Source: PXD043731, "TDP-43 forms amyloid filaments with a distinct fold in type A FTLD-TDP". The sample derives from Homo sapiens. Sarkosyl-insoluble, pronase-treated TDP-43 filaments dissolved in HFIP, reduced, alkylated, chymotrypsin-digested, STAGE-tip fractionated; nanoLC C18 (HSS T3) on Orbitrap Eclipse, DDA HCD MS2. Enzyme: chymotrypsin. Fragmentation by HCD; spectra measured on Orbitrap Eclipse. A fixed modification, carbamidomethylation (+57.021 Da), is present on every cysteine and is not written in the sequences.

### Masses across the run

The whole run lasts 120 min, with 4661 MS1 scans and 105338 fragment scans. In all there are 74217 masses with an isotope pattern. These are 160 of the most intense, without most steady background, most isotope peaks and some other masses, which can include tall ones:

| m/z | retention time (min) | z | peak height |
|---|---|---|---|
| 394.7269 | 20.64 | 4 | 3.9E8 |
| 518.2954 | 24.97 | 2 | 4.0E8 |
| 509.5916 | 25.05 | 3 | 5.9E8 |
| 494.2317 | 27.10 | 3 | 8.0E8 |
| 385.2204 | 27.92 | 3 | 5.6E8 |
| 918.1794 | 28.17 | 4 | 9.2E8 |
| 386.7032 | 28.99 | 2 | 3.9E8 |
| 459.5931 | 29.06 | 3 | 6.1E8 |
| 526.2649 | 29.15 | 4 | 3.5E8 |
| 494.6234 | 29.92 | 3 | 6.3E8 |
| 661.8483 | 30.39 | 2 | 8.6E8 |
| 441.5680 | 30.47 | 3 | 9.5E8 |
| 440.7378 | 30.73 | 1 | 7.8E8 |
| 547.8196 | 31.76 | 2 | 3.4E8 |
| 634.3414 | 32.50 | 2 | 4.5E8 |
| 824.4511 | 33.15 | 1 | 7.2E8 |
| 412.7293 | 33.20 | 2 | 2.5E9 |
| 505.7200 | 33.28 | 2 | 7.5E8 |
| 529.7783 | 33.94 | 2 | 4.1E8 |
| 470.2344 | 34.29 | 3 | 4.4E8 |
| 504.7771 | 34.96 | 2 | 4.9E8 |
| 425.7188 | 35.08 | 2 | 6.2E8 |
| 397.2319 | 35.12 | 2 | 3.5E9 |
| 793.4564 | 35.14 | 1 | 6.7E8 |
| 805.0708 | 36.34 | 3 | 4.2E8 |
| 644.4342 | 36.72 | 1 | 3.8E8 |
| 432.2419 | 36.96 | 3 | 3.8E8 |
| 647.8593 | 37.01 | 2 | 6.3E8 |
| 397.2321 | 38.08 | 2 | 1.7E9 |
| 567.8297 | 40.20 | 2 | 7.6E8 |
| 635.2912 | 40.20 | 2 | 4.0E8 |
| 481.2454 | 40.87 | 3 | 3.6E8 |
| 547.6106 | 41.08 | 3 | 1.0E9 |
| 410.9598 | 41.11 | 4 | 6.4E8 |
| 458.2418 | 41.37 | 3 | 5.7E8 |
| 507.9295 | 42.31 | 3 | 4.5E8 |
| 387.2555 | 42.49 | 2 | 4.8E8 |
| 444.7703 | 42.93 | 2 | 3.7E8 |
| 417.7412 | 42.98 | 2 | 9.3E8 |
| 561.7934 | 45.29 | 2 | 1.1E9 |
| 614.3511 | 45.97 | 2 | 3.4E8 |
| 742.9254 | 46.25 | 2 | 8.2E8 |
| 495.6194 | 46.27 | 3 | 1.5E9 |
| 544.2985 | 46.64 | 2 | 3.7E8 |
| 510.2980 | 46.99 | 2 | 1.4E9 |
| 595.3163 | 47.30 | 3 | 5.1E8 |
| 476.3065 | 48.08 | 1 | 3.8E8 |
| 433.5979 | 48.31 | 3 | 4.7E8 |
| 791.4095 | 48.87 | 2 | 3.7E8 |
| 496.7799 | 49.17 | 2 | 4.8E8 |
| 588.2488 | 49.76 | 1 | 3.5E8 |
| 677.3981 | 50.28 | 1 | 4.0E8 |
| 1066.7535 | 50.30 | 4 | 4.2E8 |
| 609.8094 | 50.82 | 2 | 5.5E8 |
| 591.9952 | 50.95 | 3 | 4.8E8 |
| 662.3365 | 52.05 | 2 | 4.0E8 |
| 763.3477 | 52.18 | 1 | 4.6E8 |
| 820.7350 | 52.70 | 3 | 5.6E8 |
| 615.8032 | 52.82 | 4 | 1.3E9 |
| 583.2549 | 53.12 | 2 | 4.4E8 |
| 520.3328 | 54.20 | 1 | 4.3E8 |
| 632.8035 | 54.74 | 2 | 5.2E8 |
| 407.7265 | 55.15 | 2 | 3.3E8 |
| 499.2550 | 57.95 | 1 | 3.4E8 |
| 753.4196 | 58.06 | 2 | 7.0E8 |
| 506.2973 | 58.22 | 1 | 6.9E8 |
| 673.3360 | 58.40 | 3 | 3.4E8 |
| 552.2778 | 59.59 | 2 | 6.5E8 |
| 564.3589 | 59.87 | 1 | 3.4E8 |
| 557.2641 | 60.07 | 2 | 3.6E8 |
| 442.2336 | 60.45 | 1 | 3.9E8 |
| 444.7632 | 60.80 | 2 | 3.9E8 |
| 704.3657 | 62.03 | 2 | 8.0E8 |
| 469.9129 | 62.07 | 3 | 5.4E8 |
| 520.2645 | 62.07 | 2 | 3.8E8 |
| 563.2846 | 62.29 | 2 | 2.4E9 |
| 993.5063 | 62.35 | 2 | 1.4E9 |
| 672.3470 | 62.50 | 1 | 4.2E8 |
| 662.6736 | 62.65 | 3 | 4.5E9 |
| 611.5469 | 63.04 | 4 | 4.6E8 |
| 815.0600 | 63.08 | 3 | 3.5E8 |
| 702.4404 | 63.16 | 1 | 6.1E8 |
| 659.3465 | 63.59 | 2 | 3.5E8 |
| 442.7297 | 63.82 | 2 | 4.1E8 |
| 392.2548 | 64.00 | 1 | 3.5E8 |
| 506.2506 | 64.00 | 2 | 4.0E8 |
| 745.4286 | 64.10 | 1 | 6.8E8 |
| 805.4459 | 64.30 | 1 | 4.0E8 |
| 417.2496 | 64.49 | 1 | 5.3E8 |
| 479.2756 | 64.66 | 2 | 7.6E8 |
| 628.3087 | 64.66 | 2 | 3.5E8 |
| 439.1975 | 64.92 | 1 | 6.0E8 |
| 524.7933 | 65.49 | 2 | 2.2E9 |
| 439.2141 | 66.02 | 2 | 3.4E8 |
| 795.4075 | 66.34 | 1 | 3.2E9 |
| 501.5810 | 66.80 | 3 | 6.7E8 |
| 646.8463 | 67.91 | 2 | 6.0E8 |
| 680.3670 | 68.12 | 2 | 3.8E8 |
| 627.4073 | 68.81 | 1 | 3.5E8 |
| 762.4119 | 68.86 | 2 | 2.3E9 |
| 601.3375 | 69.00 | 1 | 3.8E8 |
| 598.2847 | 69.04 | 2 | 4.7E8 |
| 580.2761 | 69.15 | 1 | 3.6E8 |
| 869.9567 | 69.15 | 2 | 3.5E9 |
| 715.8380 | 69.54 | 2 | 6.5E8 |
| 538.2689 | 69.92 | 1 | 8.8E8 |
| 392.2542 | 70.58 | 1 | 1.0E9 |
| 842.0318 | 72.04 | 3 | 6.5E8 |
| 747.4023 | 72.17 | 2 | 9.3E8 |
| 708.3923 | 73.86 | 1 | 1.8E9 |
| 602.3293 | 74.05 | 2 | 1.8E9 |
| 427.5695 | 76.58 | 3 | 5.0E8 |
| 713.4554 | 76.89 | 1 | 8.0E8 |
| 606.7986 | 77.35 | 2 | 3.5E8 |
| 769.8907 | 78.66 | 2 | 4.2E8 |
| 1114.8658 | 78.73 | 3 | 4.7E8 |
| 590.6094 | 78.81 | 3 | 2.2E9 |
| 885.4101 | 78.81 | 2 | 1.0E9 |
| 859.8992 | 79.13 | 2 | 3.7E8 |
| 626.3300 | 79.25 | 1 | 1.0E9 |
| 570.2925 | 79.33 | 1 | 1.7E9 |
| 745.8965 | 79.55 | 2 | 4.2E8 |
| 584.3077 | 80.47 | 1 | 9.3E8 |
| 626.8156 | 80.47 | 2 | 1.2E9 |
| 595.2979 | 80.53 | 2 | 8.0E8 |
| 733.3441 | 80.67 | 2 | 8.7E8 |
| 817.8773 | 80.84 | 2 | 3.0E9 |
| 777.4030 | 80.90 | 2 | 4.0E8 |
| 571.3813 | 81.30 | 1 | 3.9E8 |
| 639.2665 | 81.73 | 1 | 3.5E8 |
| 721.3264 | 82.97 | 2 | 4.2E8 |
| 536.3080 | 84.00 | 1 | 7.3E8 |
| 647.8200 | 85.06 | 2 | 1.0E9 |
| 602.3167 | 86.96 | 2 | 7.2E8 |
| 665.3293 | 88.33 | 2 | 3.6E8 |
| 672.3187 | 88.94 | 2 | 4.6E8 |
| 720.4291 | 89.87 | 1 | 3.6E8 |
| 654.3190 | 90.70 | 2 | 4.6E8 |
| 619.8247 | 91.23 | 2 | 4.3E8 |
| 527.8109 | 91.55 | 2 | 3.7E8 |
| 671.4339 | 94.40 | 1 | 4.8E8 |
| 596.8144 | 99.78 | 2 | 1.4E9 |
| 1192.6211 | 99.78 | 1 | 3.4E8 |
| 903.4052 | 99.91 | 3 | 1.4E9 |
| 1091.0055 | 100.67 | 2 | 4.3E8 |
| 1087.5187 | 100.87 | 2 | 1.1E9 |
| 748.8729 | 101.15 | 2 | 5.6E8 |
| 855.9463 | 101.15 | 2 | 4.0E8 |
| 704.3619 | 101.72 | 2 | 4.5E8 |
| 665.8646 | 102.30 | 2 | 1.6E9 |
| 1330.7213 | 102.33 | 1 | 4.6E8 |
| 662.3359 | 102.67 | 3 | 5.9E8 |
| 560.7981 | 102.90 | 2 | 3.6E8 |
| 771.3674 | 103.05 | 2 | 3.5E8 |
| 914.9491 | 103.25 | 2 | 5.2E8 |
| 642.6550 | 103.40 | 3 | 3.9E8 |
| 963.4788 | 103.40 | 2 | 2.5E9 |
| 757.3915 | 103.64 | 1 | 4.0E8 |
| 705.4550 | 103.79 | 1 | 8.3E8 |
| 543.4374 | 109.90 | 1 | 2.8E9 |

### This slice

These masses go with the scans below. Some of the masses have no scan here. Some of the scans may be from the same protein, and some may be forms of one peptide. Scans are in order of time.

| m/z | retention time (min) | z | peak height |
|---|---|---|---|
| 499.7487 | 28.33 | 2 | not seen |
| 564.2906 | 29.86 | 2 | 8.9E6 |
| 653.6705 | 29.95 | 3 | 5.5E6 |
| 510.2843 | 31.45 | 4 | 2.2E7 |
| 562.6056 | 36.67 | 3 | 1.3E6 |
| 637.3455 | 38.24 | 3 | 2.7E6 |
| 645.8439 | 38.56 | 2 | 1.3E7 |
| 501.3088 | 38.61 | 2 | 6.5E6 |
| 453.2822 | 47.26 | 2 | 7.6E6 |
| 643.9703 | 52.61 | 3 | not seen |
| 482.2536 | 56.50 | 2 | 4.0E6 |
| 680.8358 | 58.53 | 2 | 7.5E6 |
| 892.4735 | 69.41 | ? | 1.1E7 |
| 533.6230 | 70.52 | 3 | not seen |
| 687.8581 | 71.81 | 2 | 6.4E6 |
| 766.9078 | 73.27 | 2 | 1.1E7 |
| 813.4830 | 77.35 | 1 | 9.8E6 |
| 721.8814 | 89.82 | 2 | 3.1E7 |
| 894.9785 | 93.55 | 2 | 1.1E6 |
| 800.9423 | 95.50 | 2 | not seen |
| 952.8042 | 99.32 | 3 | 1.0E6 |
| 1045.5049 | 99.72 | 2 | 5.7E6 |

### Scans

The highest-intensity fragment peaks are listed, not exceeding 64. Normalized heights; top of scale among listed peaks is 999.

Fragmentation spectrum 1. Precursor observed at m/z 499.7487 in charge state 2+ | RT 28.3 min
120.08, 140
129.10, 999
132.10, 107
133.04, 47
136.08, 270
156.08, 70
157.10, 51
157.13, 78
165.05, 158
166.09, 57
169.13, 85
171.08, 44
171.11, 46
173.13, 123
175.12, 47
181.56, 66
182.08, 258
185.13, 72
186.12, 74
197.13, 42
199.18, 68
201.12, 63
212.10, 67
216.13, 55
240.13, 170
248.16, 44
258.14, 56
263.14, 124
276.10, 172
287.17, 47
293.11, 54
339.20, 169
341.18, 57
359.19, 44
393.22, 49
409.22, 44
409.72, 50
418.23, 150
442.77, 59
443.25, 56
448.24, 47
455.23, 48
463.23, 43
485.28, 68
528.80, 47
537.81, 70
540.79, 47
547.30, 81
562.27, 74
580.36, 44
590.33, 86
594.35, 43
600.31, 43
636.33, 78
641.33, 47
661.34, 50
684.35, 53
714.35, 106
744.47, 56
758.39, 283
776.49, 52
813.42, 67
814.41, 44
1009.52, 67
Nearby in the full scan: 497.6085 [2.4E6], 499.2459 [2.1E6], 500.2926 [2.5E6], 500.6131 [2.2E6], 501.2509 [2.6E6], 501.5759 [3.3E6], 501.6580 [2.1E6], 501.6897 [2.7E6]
Explained peaks: no assignments
Peptide candidates: no confident match

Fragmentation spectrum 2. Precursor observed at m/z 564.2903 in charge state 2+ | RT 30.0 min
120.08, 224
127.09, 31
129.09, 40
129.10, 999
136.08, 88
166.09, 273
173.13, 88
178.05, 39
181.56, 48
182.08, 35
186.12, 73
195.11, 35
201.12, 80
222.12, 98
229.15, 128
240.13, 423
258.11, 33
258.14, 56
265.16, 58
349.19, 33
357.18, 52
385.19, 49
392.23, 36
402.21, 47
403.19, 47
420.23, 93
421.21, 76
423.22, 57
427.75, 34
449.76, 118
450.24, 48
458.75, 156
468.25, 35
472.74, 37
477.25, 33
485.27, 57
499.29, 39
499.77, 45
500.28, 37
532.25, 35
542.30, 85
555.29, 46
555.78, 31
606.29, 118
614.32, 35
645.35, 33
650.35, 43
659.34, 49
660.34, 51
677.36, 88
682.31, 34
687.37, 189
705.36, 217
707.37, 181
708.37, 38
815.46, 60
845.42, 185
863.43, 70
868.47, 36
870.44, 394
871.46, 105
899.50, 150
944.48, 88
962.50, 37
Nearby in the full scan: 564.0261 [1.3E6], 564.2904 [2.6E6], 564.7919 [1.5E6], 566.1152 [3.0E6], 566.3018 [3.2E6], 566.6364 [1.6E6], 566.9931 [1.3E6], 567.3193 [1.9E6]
Explained peaks: 120.08 -> immonium F, 136.08 -> immonium Y, 166.09 -> y1, 186.12 -> internal GK, 240.13 -> b2-H2O, 258.11 -> internal AGE, 258.14 -> b2, 265.16 -> y2, 349.19 -> internal KYG, 357.18 -> internal AGEV, 420.23 -> internal YGKA, 421.21 -> b3, 423.22 -> b8-H2O++, 472.74 -> b9-H2O++, 499.77 -> y9++, 555.78 -> precursor-NH3++, 650.35 -> y6, 659.34 -> b6-H2O, 660.34 -> b6-NH3, 677.36 -> b6, 707.37 -> y7, 845.42 -> b8-H2O, 863.43 -> b8, 870.44 -> y8, 944.48 -> b9-H2O, 962.50 -> b9
Peptide candidates:
* EKYGKAGEVF | 99%

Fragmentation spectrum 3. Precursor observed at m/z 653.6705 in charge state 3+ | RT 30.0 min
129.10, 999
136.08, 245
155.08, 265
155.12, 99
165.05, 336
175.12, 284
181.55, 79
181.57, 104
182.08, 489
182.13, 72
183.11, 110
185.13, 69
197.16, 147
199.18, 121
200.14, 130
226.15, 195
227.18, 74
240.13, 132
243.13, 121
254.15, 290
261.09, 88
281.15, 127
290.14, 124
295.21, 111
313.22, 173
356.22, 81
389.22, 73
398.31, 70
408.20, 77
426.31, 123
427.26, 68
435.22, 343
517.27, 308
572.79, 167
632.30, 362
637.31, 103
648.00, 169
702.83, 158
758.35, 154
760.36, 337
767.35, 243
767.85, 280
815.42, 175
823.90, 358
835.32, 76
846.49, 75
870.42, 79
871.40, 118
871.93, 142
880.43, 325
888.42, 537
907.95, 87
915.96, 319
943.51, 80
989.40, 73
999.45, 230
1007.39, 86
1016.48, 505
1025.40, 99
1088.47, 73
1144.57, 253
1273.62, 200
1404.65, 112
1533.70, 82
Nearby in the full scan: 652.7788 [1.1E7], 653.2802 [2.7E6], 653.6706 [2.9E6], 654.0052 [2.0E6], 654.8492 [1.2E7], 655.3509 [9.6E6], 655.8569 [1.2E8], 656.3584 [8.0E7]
Explained peaks: 175.12 -> y1, 182.13 -> b2-H2O, 183.11 -> b2-NH3, 185.13 -> internal AL, 199.18 -> internal LI-CO, 200.14 -> b2, 227.18 -> internal LI, 243.13 -> internal IE, 261.09 -> internal EM, 290.14 -> y2, 295.21 -> b3-H2O, 313.22 -> b3, 356.22 -> internal LIE, 389.22 -> y3, 398.31 -> a4, 426.31 -> b4, 427.26 -> internal ALIE, 517.27 -> y4, 572.79 -> y9++, 632.30 -> y5, 637.31 -> y10++, 648.00 -> precursor-NH3+++, 702.83 -> y11++, 758.35 -> y12-H2O++, 760.36 -> y6, 767.35 -> y12++, 767.85 -> y12++ 13C, 823.90 -> y13++, 871.40 -> y7-NH3, 871.93 -> y14-NH3++, 880.43 -> y14++, 888.42 -> y7, 915.96 -> y15++, 999.45 -> y8-NH3, 1016.48 -> y8, 1144.57 -> y9, 1273.62 -> y10, 1404.65 -> y11, 1533.70 -> y12
Peptide candidates:
* KALIEMEKQQQDQVDR | 99%

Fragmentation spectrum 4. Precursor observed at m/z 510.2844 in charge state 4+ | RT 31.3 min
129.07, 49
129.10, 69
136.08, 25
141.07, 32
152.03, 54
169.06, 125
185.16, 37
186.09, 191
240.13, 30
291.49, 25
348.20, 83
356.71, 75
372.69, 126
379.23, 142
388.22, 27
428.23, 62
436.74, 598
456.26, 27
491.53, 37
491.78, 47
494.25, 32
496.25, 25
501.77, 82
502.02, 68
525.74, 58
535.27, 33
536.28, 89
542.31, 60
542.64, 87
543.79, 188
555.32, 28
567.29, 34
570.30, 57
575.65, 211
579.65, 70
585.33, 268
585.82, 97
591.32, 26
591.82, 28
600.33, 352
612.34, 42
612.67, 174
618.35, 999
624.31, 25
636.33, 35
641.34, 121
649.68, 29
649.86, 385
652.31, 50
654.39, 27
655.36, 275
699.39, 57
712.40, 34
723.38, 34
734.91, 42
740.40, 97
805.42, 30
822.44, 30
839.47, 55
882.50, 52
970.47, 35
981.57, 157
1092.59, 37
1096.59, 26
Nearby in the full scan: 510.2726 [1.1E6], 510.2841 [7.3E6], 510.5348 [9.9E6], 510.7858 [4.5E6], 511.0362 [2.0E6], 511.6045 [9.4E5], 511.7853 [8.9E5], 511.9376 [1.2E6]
Explained peaks: 129.10 -> y1-H2O, 169.06 -> b2-NH3, 186.09 -> b2, 291.49 -> y8+++, 379.23 -> y7++, 388.22 -> y4, 428.23 -> y8-NH3++, 436.74 -> y8++, 456.26 -> internal VERA, 494.25 -> y9++, 535.27 -> y10-NH3++, 542.31 -> y15+++, 543.79 -> y10++, 570.30 -> b5, 585.33 -> y16+++, 591.32 -> y11-H2O++, 591.82 -> y11-NH3++, 600.33 -> y11++, 618.35 -> y17+++, 624.31 -> b6-NH3, 641.34 -> b6, 649.86 -> y12++, 699.39 -> y13++, 712.40 -> a7, 723.38 -> b7-NH3, 734.91 -> y14++, 740.40 -> b7, 822.44 -> b8-NH3, 839.47 -> b8, 970.47 -> y9-NH3
Peptide candidates:
* GQVERAVVIVDDRGRPSGK | 99%

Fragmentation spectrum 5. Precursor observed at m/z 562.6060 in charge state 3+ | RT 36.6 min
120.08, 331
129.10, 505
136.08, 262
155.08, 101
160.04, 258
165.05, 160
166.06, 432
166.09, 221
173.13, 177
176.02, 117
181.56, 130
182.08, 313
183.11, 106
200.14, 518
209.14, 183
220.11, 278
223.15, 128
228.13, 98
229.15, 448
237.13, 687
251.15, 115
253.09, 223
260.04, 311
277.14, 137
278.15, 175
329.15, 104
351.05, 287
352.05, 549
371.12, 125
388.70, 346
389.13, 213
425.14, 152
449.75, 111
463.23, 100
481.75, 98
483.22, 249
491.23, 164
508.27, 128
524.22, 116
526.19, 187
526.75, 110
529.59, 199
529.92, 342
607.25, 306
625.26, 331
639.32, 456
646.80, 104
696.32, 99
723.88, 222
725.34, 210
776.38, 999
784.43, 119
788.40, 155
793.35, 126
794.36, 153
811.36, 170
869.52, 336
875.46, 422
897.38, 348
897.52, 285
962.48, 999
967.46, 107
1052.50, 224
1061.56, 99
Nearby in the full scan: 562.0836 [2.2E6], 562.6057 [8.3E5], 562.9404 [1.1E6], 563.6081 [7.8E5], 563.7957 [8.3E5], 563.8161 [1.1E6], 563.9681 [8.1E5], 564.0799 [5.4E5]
Explained peaks: 120.08 -> immonium F, 136.08 -> immonium Y, 155.08 -> internal PG, 182.08 -> y1, 209.14 -> a2, 237.13 -> b2, 253.09 -> internal HD, 329.15 -> y2, 388.70 -> y6++, 389.13 -> internal DGDT, 425.14 -> internal HDGD, 481.75 -> y8++, 483.22 -> y4, 524.22 -> b5, 529.59 -> y14+++, 529.92 -> y14+++ 13C, 607.25 -> b6-H2O, 625.26 -> b6, 639.32 -> y5, 725.34 -> y13++, 776.38 -> y6, 793.35 -> b8-H2O, 811.36 -> b8, 875.46 -> y7, 962.48 -> y8, 1061.56 -> y9
Peptide candidates:
* VHDGDTVSVHRPGFY | 99%

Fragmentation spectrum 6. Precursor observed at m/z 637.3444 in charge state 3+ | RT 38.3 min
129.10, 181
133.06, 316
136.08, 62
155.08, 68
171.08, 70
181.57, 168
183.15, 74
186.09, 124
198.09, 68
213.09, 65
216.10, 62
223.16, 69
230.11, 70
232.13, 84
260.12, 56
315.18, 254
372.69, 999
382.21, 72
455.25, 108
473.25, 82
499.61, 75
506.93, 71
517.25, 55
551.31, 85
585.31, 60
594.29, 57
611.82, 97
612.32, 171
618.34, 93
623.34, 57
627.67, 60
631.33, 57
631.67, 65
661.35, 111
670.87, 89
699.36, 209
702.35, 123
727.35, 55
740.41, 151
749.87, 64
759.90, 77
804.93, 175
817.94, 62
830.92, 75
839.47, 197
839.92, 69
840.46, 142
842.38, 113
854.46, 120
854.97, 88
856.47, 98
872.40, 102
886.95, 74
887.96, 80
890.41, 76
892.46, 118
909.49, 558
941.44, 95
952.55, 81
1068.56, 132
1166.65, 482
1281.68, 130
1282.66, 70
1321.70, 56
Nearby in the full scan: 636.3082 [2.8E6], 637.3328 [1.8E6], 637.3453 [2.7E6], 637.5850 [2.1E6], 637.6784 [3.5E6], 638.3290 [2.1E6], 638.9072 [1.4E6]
Compared with scan 4, the neutral mass is about 128.10 Da lighter. The peaks in common include that scan's b2, b7 and b8. Moved by the same mass, divided by the ion's charge: scan 4's y4 to 260.12 (y3 here), y7++ to 315.18 (y6++ here), y8++ to 372.69 (y7++ here), y14++ to 670.87 (y13++ here).
Explained peaks: 186.09 -> b2, 260.12 -> y3, 315.18 -> y6++, 372.69 -> y7++, 473.25 -> y5, 612.32 -> y6-NH3, 618.34 -> y17+++, 631.67 -> precursor-NH3+++, 670.87 -> y13++, 727.35 -> y7-NH3, 740.41 -> b7, 804.93 -> y15-NH3++, 839.47 -> b8, 842.38 -> y8-NH3, 854.46 -> y16-NH3++, 909.49 -> b17-NH3++, 941.44 -> y9-NH3, 952.55 -> b9, 1166.65 -> b11, 1281.68 -> b12
Peptide candidates:
* GQVERAVVIVDDRGRPSG | 99%

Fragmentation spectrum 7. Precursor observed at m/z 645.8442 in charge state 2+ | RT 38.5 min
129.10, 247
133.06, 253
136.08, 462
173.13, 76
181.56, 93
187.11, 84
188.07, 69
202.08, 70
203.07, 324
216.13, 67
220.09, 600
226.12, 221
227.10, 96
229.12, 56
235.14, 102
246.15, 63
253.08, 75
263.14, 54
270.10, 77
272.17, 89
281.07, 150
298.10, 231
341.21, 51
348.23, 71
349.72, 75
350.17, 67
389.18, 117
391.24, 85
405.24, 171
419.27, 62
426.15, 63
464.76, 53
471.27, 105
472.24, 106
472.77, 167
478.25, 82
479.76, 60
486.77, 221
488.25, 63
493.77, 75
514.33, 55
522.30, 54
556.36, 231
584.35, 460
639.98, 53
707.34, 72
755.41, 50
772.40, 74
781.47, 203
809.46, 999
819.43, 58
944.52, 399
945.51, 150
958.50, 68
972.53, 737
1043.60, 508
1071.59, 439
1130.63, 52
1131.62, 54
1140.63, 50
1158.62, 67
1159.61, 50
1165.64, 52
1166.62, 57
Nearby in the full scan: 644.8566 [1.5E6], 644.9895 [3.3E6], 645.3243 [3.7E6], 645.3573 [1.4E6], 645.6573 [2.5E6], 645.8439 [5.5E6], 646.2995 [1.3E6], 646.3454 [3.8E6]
Explained peaks: 133.06 -> y1, 136.08 -> immonium Y, 173.13 -> a2, 187.11 -> internal VS, 202.08 -> y2-H2O, 203.07 -> y2-NH3, 220.09 -> y2, 226.12 -> internal PQ, 235.14 -> internal YV-CO, 263.14 -> internal YV, 341.21 -> b6++, 350.17 -> internal YVS, 389.18 -> internal PQY, 405.24 -> b7++, 471.27 -> b4, 478.25 -> b8-NH3++, 486.77 -> b8++, 488.25 -> internal PQYV, 556.36 -> a5, 584.35 -> b5, 707.34 -> y6, 781.47 -> a7, 809.46 -> b7, 972.53 -> b8, 1043.60 -> a9, 1071.59 -> b9, 1130.63 -> a10, 1131.62 -> a10 13C, 1158.62 -> b10
Peptide candidates:
* TVRNLPQYVSN | 99%

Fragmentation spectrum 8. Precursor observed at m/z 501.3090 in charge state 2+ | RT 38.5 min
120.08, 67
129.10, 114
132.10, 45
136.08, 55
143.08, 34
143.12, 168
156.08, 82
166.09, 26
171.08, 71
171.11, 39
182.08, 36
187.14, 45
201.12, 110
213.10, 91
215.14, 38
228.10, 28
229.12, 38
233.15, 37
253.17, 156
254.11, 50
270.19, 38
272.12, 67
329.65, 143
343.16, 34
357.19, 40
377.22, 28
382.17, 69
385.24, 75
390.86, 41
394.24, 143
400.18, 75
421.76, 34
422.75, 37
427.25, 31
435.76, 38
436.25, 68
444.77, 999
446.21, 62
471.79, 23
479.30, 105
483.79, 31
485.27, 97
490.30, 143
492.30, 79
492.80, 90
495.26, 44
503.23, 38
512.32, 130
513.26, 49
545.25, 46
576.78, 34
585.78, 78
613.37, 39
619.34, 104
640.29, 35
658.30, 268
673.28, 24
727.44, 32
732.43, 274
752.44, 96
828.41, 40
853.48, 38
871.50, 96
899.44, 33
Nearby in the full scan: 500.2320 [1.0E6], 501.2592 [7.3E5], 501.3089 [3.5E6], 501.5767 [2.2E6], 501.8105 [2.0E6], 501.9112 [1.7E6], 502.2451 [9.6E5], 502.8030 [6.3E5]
Explained peaks: 132.10 -> y1, 215.14 -> y2-H2O, 233.15 -> y2, 253.17 -> b2-NH3, 270.19 -> b2, 385.24 -> b6++, 427.25 -> b7-NH3++, 435.76 -> b7++, 436.25 -> y7-NH3++, 444.77 -> y7++, 490.30 -> y4, 492.30 -> precursor-H2O++, 492.80 -> precursor-NH3++, 512.32 -> b4, 613.37 -> b5, 619.34 -> y5, 732.43 -> y6, 752.44 -> b6-NH3, 853.48 -> b7-NH3, 871.50 -> y7-NH3
Peptide candidates:
* IRLETRTL | 99%

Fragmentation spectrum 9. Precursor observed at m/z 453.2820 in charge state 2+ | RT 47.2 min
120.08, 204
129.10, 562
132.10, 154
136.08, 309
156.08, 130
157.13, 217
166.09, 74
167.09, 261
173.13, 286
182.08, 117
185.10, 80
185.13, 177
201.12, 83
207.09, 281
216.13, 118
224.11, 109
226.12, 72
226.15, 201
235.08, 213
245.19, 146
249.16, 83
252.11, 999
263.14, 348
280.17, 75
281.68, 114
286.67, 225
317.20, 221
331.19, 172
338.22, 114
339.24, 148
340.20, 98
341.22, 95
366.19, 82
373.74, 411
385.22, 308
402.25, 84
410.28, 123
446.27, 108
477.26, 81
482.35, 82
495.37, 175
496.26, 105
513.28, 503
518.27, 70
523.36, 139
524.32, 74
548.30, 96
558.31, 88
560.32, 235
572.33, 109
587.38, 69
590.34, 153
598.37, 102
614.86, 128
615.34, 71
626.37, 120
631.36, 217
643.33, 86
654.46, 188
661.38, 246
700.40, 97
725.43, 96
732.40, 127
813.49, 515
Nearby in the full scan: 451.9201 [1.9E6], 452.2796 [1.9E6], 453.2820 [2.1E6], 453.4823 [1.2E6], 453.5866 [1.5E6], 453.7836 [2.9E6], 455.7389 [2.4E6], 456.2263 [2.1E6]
Explained peaks: 132.10 -> y1, 224.11 -> a2, 235.08 -> b2-NH3, 245.19 -> y2, 252.11 -> b2, 286.67 -> b5-H2O++, 331.19 -> b6++, 339.24 -> internal PKI, 340.20 -> internal NPK, 410.28 -> internal PKIA, 477.26 -> b4, 523.36 -> internal PKIAL, 572.33 -> b5-H2O, 590.34 -> b5, 654.46 -> y6, 661.38 -> b6
Peptide candidates:
* HNPKIALL | 99%

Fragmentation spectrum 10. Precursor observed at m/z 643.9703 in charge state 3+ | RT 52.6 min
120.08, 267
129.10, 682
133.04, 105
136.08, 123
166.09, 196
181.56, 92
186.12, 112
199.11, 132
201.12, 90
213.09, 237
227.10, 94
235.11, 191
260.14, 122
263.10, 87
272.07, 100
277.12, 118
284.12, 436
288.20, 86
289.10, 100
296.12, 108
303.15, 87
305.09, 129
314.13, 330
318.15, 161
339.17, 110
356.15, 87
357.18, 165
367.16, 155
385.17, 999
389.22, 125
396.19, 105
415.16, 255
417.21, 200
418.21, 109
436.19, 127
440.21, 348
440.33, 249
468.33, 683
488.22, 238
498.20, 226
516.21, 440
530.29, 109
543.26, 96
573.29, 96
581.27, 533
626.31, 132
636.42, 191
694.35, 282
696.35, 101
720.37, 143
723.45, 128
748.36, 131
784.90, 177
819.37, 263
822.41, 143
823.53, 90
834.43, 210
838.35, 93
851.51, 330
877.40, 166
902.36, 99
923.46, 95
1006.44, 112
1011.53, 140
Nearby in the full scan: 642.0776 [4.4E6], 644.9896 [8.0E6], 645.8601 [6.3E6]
Explained peaks: 120.08 -> immonium F, 133.04 -> immonium C(cam), 136.08 -> immonium Y, 339.17 -> y6-NH3++, 356.15 -> b3-H2O, 581.27 -> y5, 694.35 -> y6, 748.36 -> b6, 822.41 -> y7, 877.40 -> b7, 923.46 -> y8, 1006.44 -> b8
Peptide candidates:
* GRCQVFEETQIGGERY at M+1 | 90%

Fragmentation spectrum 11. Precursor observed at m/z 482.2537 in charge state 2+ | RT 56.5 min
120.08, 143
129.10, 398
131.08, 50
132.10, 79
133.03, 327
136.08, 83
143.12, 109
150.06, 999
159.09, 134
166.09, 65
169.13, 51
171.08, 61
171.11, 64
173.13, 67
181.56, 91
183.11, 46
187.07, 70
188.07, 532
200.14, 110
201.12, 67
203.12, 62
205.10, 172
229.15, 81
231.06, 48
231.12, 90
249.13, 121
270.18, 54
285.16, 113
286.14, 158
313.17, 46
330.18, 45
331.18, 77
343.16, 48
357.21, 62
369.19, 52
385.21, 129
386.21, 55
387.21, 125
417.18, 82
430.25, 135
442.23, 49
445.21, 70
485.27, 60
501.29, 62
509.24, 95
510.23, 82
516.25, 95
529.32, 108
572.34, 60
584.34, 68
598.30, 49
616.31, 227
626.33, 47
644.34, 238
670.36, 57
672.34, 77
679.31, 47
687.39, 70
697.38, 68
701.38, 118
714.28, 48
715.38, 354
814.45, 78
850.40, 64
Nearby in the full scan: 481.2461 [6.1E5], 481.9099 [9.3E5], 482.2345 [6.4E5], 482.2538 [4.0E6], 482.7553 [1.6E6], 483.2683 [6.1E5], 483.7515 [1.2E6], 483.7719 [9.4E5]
Explained peaks: 150.06 -> y1, 183.11 -> b2-NH3, 200.14 -> b2, 231.12 -> y2-H2O, 249.13 -> y2, 286.14 -> internal VDA, 313.17 -> b3-H2O, 330.18 -> internal MVV, 331.18 -> b3, 385.21 -> internal VVDA, 417.18 -> y4-H2O, 430.25 -> b4, 445.21 -> internal MVVD, 516.25 -> y5-H2O, 529.32 -> b5, 626.33 -> b6-H2O, 644.34 -> b6, 687.39 -> a7, 697.38 -> b7-H2O, 715.38 -> b7, 814.45 -> b8
Peptide candidates:
* AKMVVDAVM | 99%

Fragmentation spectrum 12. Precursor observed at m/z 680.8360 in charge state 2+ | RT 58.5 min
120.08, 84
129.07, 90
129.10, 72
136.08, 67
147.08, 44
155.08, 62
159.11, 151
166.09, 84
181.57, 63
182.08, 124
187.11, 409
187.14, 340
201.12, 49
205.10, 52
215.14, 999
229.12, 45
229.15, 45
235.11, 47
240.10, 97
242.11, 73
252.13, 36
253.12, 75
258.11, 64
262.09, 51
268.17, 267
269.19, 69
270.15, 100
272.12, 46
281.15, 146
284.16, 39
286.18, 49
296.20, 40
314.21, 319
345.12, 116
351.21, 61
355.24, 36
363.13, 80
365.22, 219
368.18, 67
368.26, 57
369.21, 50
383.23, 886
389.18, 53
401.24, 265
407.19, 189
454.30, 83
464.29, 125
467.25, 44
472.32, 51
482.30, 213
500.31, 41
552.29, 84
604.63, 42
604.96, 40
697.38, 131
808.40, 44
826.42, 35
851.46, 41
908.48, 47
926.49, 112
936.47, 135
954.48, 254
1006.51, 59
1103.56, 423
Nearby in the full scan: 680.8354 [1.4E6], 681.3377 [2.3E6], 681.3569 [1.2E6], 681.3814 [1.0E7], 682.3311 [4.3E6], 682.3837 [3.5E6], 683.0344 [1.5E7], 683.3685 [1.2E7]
Explained peaks: 120.08 -> immonium F, 166.09 -> y1, 235.11 -> y2-H2O, 240.10 -> b2-H2O, 242.11 -> internal PGS, 253.12 -> y2, 258.11 -> b2, 389.18 -> y4-H2O, 407.19 -> y4, 552.29 -> y10++, 697.38 -> internal PPRFAQ, 808.40 -> b7-H2O, 826.42 -> b7, 926.49 -> a8, 936.47 -> b8-H2O, 954.48 -> b8, 1006.51 -> y9, 1103.56 -> y10
Peptide candidates:
* EQPPRFAQPGSF | 99%

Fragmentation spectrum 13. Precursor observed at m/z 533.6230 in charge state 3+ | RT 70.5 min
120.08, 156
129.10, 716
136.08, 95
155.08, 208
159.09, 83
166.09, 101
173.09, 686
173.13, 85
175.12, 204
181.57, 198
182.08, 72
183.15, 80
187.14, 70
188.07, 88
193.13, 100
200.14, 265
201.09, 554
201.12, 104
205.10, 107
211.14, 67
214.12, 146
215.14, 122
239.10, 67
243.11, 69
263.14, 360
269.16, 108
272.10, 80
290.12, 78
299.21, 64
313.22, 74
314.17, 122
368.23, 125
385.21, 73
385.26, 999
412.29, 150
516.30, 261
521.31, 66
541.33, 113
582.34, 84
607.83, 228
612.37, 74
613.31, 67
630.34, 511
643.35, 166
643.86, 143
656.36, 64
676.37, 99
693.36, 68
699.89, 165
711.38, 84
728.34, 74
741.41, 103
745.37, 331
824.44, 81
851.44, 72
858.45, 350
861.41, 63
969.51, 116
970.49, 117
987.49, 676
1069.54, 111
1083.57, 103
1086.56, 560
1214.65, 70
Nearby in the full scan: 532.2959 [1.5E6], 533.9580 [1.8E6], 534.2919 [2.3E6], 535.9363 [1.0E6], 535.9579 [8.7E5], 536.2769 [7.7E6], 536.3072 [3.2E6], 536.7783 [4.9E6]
Explained peaks: 173.09 -> a2, 175.12 -> y1, 183.15 -> internal PL-CO, 193.13 -> y3++, 200.14 -> internal AK, 201.09 -> b2, 211.14 -> internal PL, 299.21 -> internal AKV, 313.22 -> internal IAK, 314.17 -> b3, 368.23 -> y3-NH3, 385.21 -> b4, 385.26 -> y3, 412.29 -> internal IAKV, 516.30 -> y4, 607.83 -> y10++, 612.37 -> b6, 613.31 -> y5-NH3, 630.34 -> y5, 643.35 -> y11++, 699.89 -> y12++, 728.34 -> y6-NH3, 741.41 -> b7, 745.37 -> y6, 858.45 -> y7, 987.49 -> y8, 1069.54 -> y9-NH3, 1083.57 -> b10, 1086.56 -> y9, 1214.65 -> y10
Peptide candidates:
* AEIAKVELDNMPLR | 99%

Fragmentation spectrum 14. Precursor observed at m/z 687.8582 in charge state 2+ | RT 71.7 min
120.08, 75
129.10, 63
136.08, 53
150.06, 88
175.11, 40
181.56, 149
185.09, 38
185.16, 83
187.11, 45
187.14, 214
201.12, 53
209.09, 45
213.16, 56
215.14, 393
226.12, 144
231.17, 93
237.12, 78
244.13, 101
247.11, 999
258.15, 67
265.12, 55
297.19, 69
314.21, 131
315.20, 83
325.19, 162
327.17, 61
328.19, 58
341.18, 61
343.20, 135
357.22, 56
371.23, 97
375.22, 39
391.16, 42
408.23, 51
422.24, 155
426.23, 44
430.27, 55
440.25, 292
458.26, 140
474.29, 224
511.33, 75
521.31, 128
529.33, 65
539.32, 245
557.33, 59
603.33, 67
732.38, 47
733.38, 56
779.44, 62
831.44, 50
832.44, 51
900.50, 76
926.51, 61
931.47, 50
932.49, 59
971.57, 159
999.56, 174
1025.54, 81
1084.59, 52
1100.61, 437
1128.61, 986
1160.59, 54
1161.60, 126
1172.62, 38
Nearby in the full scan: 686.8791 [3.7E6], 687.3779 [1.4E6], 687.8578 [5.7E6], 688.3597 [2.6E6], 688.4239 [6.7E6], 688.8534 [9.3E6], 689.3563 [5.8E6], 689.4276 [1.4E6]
Explained peaks: 120.08 -> immonium F, 150.06 -> y1, 175.11 -> a2, 185.09 -> b2-H2O, 247.11 -> y2, 603.33 -> b5, 900.50 -> b8, 971.57 -> a9, 999.56 -> b9, 1025.54 -> y9, 1100.61 -> a10, 1128.61 -> b10, 1172.62 -> y10
Peptide candidates:
* TTFPRPVTVEPM | 99%

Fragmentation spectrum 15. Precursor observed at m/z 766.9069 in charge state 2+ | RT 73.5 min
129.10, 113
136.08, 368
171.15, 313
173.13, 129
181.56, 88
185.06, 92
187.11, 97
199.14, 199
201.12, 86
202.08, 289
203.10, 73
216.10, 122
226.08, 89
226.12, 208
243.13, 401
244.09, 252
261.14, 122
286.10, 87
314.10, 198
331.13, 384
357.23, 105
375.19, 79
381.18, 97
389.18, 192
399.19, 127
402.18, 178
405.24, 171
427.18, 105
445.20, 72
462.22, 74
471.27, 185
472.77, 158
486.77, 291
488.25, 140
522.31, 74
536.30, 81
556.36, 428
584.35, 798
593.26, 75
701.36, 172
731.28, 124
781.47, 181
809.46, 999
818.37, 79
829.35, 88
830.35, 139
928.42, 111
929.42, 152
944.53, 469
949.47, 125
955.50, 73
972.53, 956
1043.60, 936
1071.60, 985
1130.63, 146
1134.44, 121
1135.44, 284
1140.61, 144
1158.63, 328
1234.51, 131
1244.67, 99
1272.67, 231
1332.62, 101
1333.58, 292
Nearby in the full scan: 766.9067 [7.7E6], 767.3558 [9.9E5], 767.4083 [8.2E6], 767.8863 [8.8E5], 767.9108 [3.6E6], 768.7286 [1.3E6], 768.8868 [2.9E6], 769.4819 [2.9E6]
Compared with scan 7, this peptide measures about 242.13 Da heavier. Shared peaks include scan 7's b4, b5, b7, b7++, b8, b8++, b9 and b10. Shifted by that mass: that scan's y1 to 375.19 (y3 here), y2 to 462.22 (y4 here), y6 to 949.47 (y8 here).
Explained peaks: 136.08 -> immonium Y, 173.13 -> a2, 187.11 -> internal VS, 201.12 -> b2, 202.08 -> internal SN, 216.10 -> internal NE-CO, 226.08 -> internal NE-H2O, 226.12 -> internal PQ, 243.13 -> y2-H2O, 244.09 -> internal NE, 261.14 -> y2, 331.13 -> internal SNE, 357.23 -> b3, 375.19 -> y3, 389.18 -> internal PQY, 405.24 -> b7++, 445.20 -> y4-NH3, 462.22 -> y4, 471.27 -> b4, 486.77 -> b8++, 488.25 -> internal PQYV, 536.30 -> b9++, 556.36 -> a5, 584.35 -> b5, 701.36 -> b12++, 781.47 -> a7, 809.46 -> b7, 944.53 -> a8, 949.47 -> y8, 955.50 -> b8-NH3, 972.53 -> b8, 1043.60 -> a9, 1071.60 -> b9, 1130.63 -> a10, 1140.61 -> b10-H2O, 1158.63 -> b10, 1244.67 -> a11, 1272.67 -> b11
Peptide candidates:
* TVRNLPQYVSNEL | 99%

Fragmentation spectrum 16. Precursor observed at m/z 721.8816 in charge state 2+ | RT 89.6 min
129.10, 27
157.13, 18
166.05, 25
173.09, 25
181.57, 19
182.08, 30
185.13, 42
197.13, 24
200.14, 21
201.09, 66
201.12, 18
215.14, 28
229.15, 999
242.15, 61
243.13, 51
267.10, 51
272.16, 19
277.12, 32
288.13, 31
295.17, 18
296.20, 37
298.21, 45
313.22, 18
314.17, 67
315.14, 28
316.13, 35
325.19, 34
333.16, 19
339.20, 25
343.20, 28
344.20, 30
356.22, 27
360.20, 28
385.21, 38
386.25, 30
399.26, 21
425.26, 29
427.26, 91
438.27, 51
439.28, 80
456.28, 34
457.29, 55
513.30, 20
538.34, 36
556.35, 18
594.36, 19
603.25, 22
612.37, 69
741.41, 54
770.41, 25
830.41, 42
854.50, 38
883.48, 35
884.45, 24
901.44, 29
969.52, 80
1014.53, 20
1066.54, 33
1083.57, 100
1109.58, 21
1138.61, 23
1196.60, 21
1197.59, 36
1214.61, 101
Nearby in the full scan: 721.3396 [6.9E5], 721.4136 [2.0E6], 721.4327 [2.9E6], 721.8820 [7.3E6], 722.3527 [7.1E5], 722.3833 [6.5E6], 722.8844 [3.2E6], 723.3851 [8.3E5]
Compared with scan 13, this peptide measures about 156.10 Da lighter. Shared peaks include scan 13's b2, b3, b4, b6, b7 and b10. Shifted by that mass: scan 13's y3 to 229.15 (y2 here), y4 to 360.20 (y3 here).
Explained peaks: 157.13 -> internal IA-CO, 173.09 -> a2, 185.13 -> internal IA, 200.14 -> internal AK, 201.09 -> b2, 215.14 -> internal EI-CO, 229.15 -> y2, 243.13 -> internal EI, 313.22 -> internal IAK, 314.17 -> b3, 360.20 -> y3, 385.21 -> b4, 513.30 -> b5, 594.36 -> b6-H2O, 612.37 -> b6, 741.41 -> b7, 854.50 -> b8, 969.52 -> b9, 1066.54 -> b10-NH3, 1083.57 -> b10, 1196.60 -> b11-H2O, 1197.59 -> b11-NH3, 1214.61 -> b11
Peptide candidates:
* AEIAKVELDNMPL | 99%

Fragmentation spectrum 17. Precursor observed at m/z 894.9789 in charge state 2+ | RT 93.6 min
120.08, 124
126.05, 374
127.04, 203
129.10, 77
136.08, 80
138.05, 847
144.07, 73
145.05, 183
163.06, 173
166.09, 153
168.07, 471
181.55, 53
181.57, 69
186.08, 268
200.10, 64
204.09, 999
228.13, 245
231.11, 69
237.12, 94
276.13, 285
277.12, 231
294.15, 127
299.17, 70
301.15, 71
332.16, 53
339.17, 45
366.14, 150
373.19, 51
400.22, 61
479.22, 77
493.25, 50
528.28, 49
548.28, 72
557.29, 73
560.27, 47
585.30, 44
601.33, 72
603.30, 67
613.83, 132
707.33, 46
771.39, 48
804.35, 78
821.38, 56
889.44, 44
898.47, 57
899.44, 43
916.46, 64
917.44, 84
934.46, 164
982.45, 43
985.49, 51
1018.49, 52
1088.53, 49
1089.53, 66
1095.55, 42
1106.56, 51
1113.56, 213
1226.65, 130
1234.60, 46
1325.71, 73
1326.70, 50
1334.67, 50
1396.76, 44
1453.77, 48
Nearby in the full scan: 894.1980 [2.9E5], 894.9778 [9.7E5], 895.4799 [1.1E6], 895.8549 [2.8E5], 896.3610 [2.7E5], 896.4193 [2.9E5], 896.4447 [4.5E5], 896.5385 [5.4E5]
Explained peaks: 120.08 -> immonium F, 166.09 -> y1, 237.12 -> y2, 493.25 -> b10++, 548.28 -> b11-H2O++, 557.29 -> b11++, 613.83 -> b12++, 898.47 -> b9, 985.49 -> b10, 1095.55 -> b11-H2O, 1113.56 -> b11, 1226.65 -> b12, 1325.71 -> b13, 1396.76 -> b14, 1453.77 -> b15
Peptide candidates:
* KVQGGALEDSQLVAGVAF | 99%

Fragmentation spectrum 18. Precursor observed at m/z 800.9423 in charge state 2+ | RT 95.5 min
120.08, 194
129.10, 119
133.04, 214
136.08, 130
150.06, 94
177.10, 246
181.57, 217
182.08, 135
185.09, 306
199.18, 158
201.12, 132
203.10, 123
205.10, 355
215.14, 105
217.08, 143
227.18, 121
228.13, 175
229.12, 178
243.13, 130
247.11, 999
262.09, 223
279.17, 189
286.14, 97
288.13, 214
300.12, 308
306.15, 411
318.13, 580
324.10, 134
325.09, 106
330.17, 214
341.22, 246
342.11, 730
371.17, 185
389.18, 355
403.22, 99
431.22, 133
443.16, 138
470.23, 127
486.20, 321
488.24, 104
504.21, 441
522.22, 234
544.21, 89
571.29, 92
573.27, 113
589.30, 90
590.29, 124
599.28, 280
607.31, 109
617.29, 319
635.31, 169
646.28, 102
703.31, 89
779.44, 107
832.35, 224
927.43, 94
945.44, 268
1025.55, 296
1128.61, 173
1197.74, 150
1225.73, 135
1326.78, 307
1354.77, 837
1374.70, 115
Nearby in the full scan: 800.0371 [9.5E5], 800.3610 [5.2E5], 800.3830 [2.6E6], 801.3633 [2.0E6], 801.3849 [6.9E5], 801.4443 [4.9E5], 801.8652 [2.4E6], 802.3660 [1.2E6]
Explained peaks: 120.08 -> immonium F, 150.06 -> y1, 199.18 -> a2, 227.18 -> b2, 247.11 -> y2, 330.17 -> internal TVE, 1025.55 -> y9, 1197.74 -> a11, 1225.73 -> b11, 1326.78 -> a12, 1354.77 -> b12, 1374.70 -> y12
Peptide candidates:
* LLTTFPRPVTVEPM | 45%
* other | 55%

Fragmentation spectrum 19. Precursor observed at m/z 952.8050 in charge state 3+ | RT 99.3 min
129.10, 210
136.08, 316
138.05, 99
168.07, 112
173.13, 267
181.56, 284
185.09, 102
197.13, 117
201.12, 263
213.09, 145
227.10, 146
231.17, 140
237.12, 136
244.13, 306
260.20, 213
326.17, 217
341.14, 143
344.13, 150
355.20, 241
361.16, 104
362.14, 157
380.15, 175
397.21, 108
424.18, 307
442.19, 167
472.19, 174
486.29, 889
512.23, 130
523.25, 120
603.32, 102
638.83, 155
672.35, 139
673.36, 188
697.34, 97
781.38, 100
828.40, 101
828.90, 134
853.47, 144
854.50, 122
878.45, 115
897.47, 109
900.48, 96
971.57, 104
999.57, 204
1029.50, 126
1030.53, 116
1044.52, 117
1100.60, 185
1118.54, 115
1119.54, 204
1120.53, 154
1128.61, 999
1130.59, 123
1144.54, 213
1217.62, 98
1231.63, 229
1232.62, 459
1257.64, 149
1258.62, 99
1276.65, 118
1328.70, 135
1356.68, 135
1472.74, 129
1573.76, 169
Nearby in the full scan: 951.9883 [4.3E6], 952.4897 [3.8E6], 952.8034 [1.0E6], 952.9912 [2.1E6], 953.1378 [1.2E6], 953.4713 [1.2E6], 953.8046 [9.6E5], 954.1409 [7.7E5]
Against scan 14, this peptide measures about 1481.69 Da heavier. Shared peaks include that scan's b5, b8, b9 and b10.
Explained peaks: 185.09 -> b2-H2O, 260.20 -> y2, 326.17 -> internal VEP, 344.13 -> internal PMD, 355.20 -> internal PEK, 397.21 -> internal EGLP, 472.19 -> internal PMDQ, 486.29 -> y4, 603.32 -> b5, 897.47 -> y8-NH3, 900.48 -> b8, 971.57 -> a9, 999.57 -> b9, 1029.50 -> y9, 1118.54 -> y20-H2O++, 1120.53 -> b20-H2O++, 1128.61 -> b10, 1144.54 -> y10, 1257.64 -> y11, 1328.70 -> a12, 1356.68 -> b12
Peptide candidates:
* TTFPRPVTVEPMDQLDDEEGLPEKL | 90%

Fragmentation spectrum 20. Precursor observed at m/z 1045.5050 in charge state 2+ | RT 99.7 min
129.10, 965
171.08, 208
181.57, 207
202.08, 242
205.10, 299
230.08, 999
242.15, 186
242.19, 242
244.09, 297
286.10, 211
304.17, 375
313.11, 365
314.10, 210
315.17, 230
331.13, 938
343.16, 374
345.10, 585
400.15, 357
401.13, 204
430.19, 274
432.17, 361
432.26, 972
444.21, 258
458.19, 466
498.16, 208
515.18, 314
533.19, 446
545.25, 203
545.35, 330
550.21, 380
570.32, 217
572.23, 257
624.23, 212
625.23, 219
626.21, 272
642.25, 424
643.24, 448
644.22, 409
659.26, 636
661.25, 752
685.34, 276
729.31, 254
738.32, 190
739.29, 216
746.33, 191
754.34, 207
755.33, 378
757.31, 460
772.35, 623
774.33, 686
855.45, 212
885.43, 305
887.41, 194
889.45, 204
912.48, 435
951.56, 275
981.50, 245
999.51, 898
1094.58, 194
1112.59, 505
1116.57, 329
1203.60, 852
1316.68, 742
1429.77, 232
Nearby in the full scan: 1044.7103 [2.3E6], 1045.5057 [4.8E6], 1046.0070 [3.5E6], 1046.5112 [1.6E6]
Explained peaks: 202.08 -> a2, 205.10 -> y1, 230.08 -> b2, 242.15 -> internal QI, 242.19 -> internal IK, 244.09 -> internal DQ, 304.17 -> y2, 313.11 -> b3-H2O, 314.10 -> b3-NH3, 315.17 -> internal ISGG, 331.13 -> b3, 343.16 -> internal IDN, 345.10 -> internal DND, 400.15 -> b4-H2O, 401.13 -> b4-NH3, 432.17 -> internal TSDQ, 432.26 -> y3, 444.21 -> internal SDQI, 458.19 -> internal IDND, 515.18 -> b5-H2O, 533.19 -> b5, 545.35 -> y4, 643.24 -> b6-H2O, 644.22 -> b6-NH3, 661.25 -> b6, 746.33 -> a7, 757.31 -> b7-NH3, 774.33 -> b7, 887.41 -> b8, 889.45 -> y7, 1116.57 -> y10, 1203.60 -> y11, 1316.68 -> y12, 1429.77 -> y13
Peptide candidates:
* NDTSDQIISGGIDNDIKVW | 99%

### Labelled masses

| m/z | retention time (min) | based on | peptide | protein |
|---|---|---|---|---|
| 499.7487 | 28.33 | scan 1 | not assigned | - |
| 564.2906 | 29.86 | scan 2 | EKYGKAGEVF | NONO |
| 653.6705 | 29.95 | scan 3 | KALIEMEKQQQDQVDR | NONO |
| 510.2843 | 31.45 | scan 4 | GQVERAVVIVDDRGRPSGK | NONO |
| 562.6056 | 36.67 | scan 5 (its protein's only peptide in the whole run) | VHDGDTVSVHRPGFY | PIP5K1A (rests on one peptide) |
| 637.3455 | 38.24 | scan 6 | GQVERAVVIVDDRGRPSG | NONO |
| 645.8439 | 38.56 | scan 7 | TVRNLPQYVSN | NONO |
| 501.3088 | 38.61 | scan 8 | IRLETRTL | NONO |
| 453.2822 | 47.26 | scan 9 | HNPKIALL | CCT7 |
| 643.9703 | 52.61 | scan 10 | GRCQVFEETQIGGERY at M+1 | CCT7 |
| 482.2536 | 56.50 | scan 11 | AKMVVDAVM | CCT7 |
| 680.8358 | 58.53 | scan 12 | EQPPRFAQPGSF | NONO |
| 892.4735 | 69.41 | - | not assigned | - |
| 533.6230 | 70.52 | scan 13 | AEIAKVELDNMPLR | NONO |
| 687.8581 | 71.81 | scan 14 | TTFPRPVTVEPM | NONO |
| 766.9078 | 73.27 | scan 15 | TVRNLPQYVSNEL | NONO |
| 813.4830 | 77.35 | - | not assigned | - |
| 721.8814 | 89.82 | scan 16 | AEIAKVELDNMPL | NONO |
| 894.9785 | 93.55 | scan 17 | KVQGGALEDSQLVAGVAF | CCT7 |
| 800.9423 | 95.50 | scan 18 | LLTTFPRPVTVEPM (only a guess) | NONO, if the peptide is right |
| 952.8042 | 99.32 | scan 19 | TTFPRPVTVEPMDQLDDEEGLPEKL | NONO |
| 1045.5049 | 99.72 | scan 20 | NDTSDQIISGGIDNDIKVW | SNRNP40 |

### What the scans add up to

- Scans 2, 3, 4, 6, 7, 8, 12, 13, 14, 15, 16 and 19: 12 peptides of Non-POU domain-containing octamer-binding protein (NONO, Q15233). These scans cover residues 95-104, 114-135, 151-163, 172-190, 216-240, 252-263 and 272-287 of its 471 residues. Scan 18 may belong here too.
- Scans 9, 10, 11 and 17: 4 peptides of T-complex protein 1 subunit eta (CCT7, Q99832). These scans cover residues 176-184, 199-216, 233-240 and 343-358 of its 543 residues.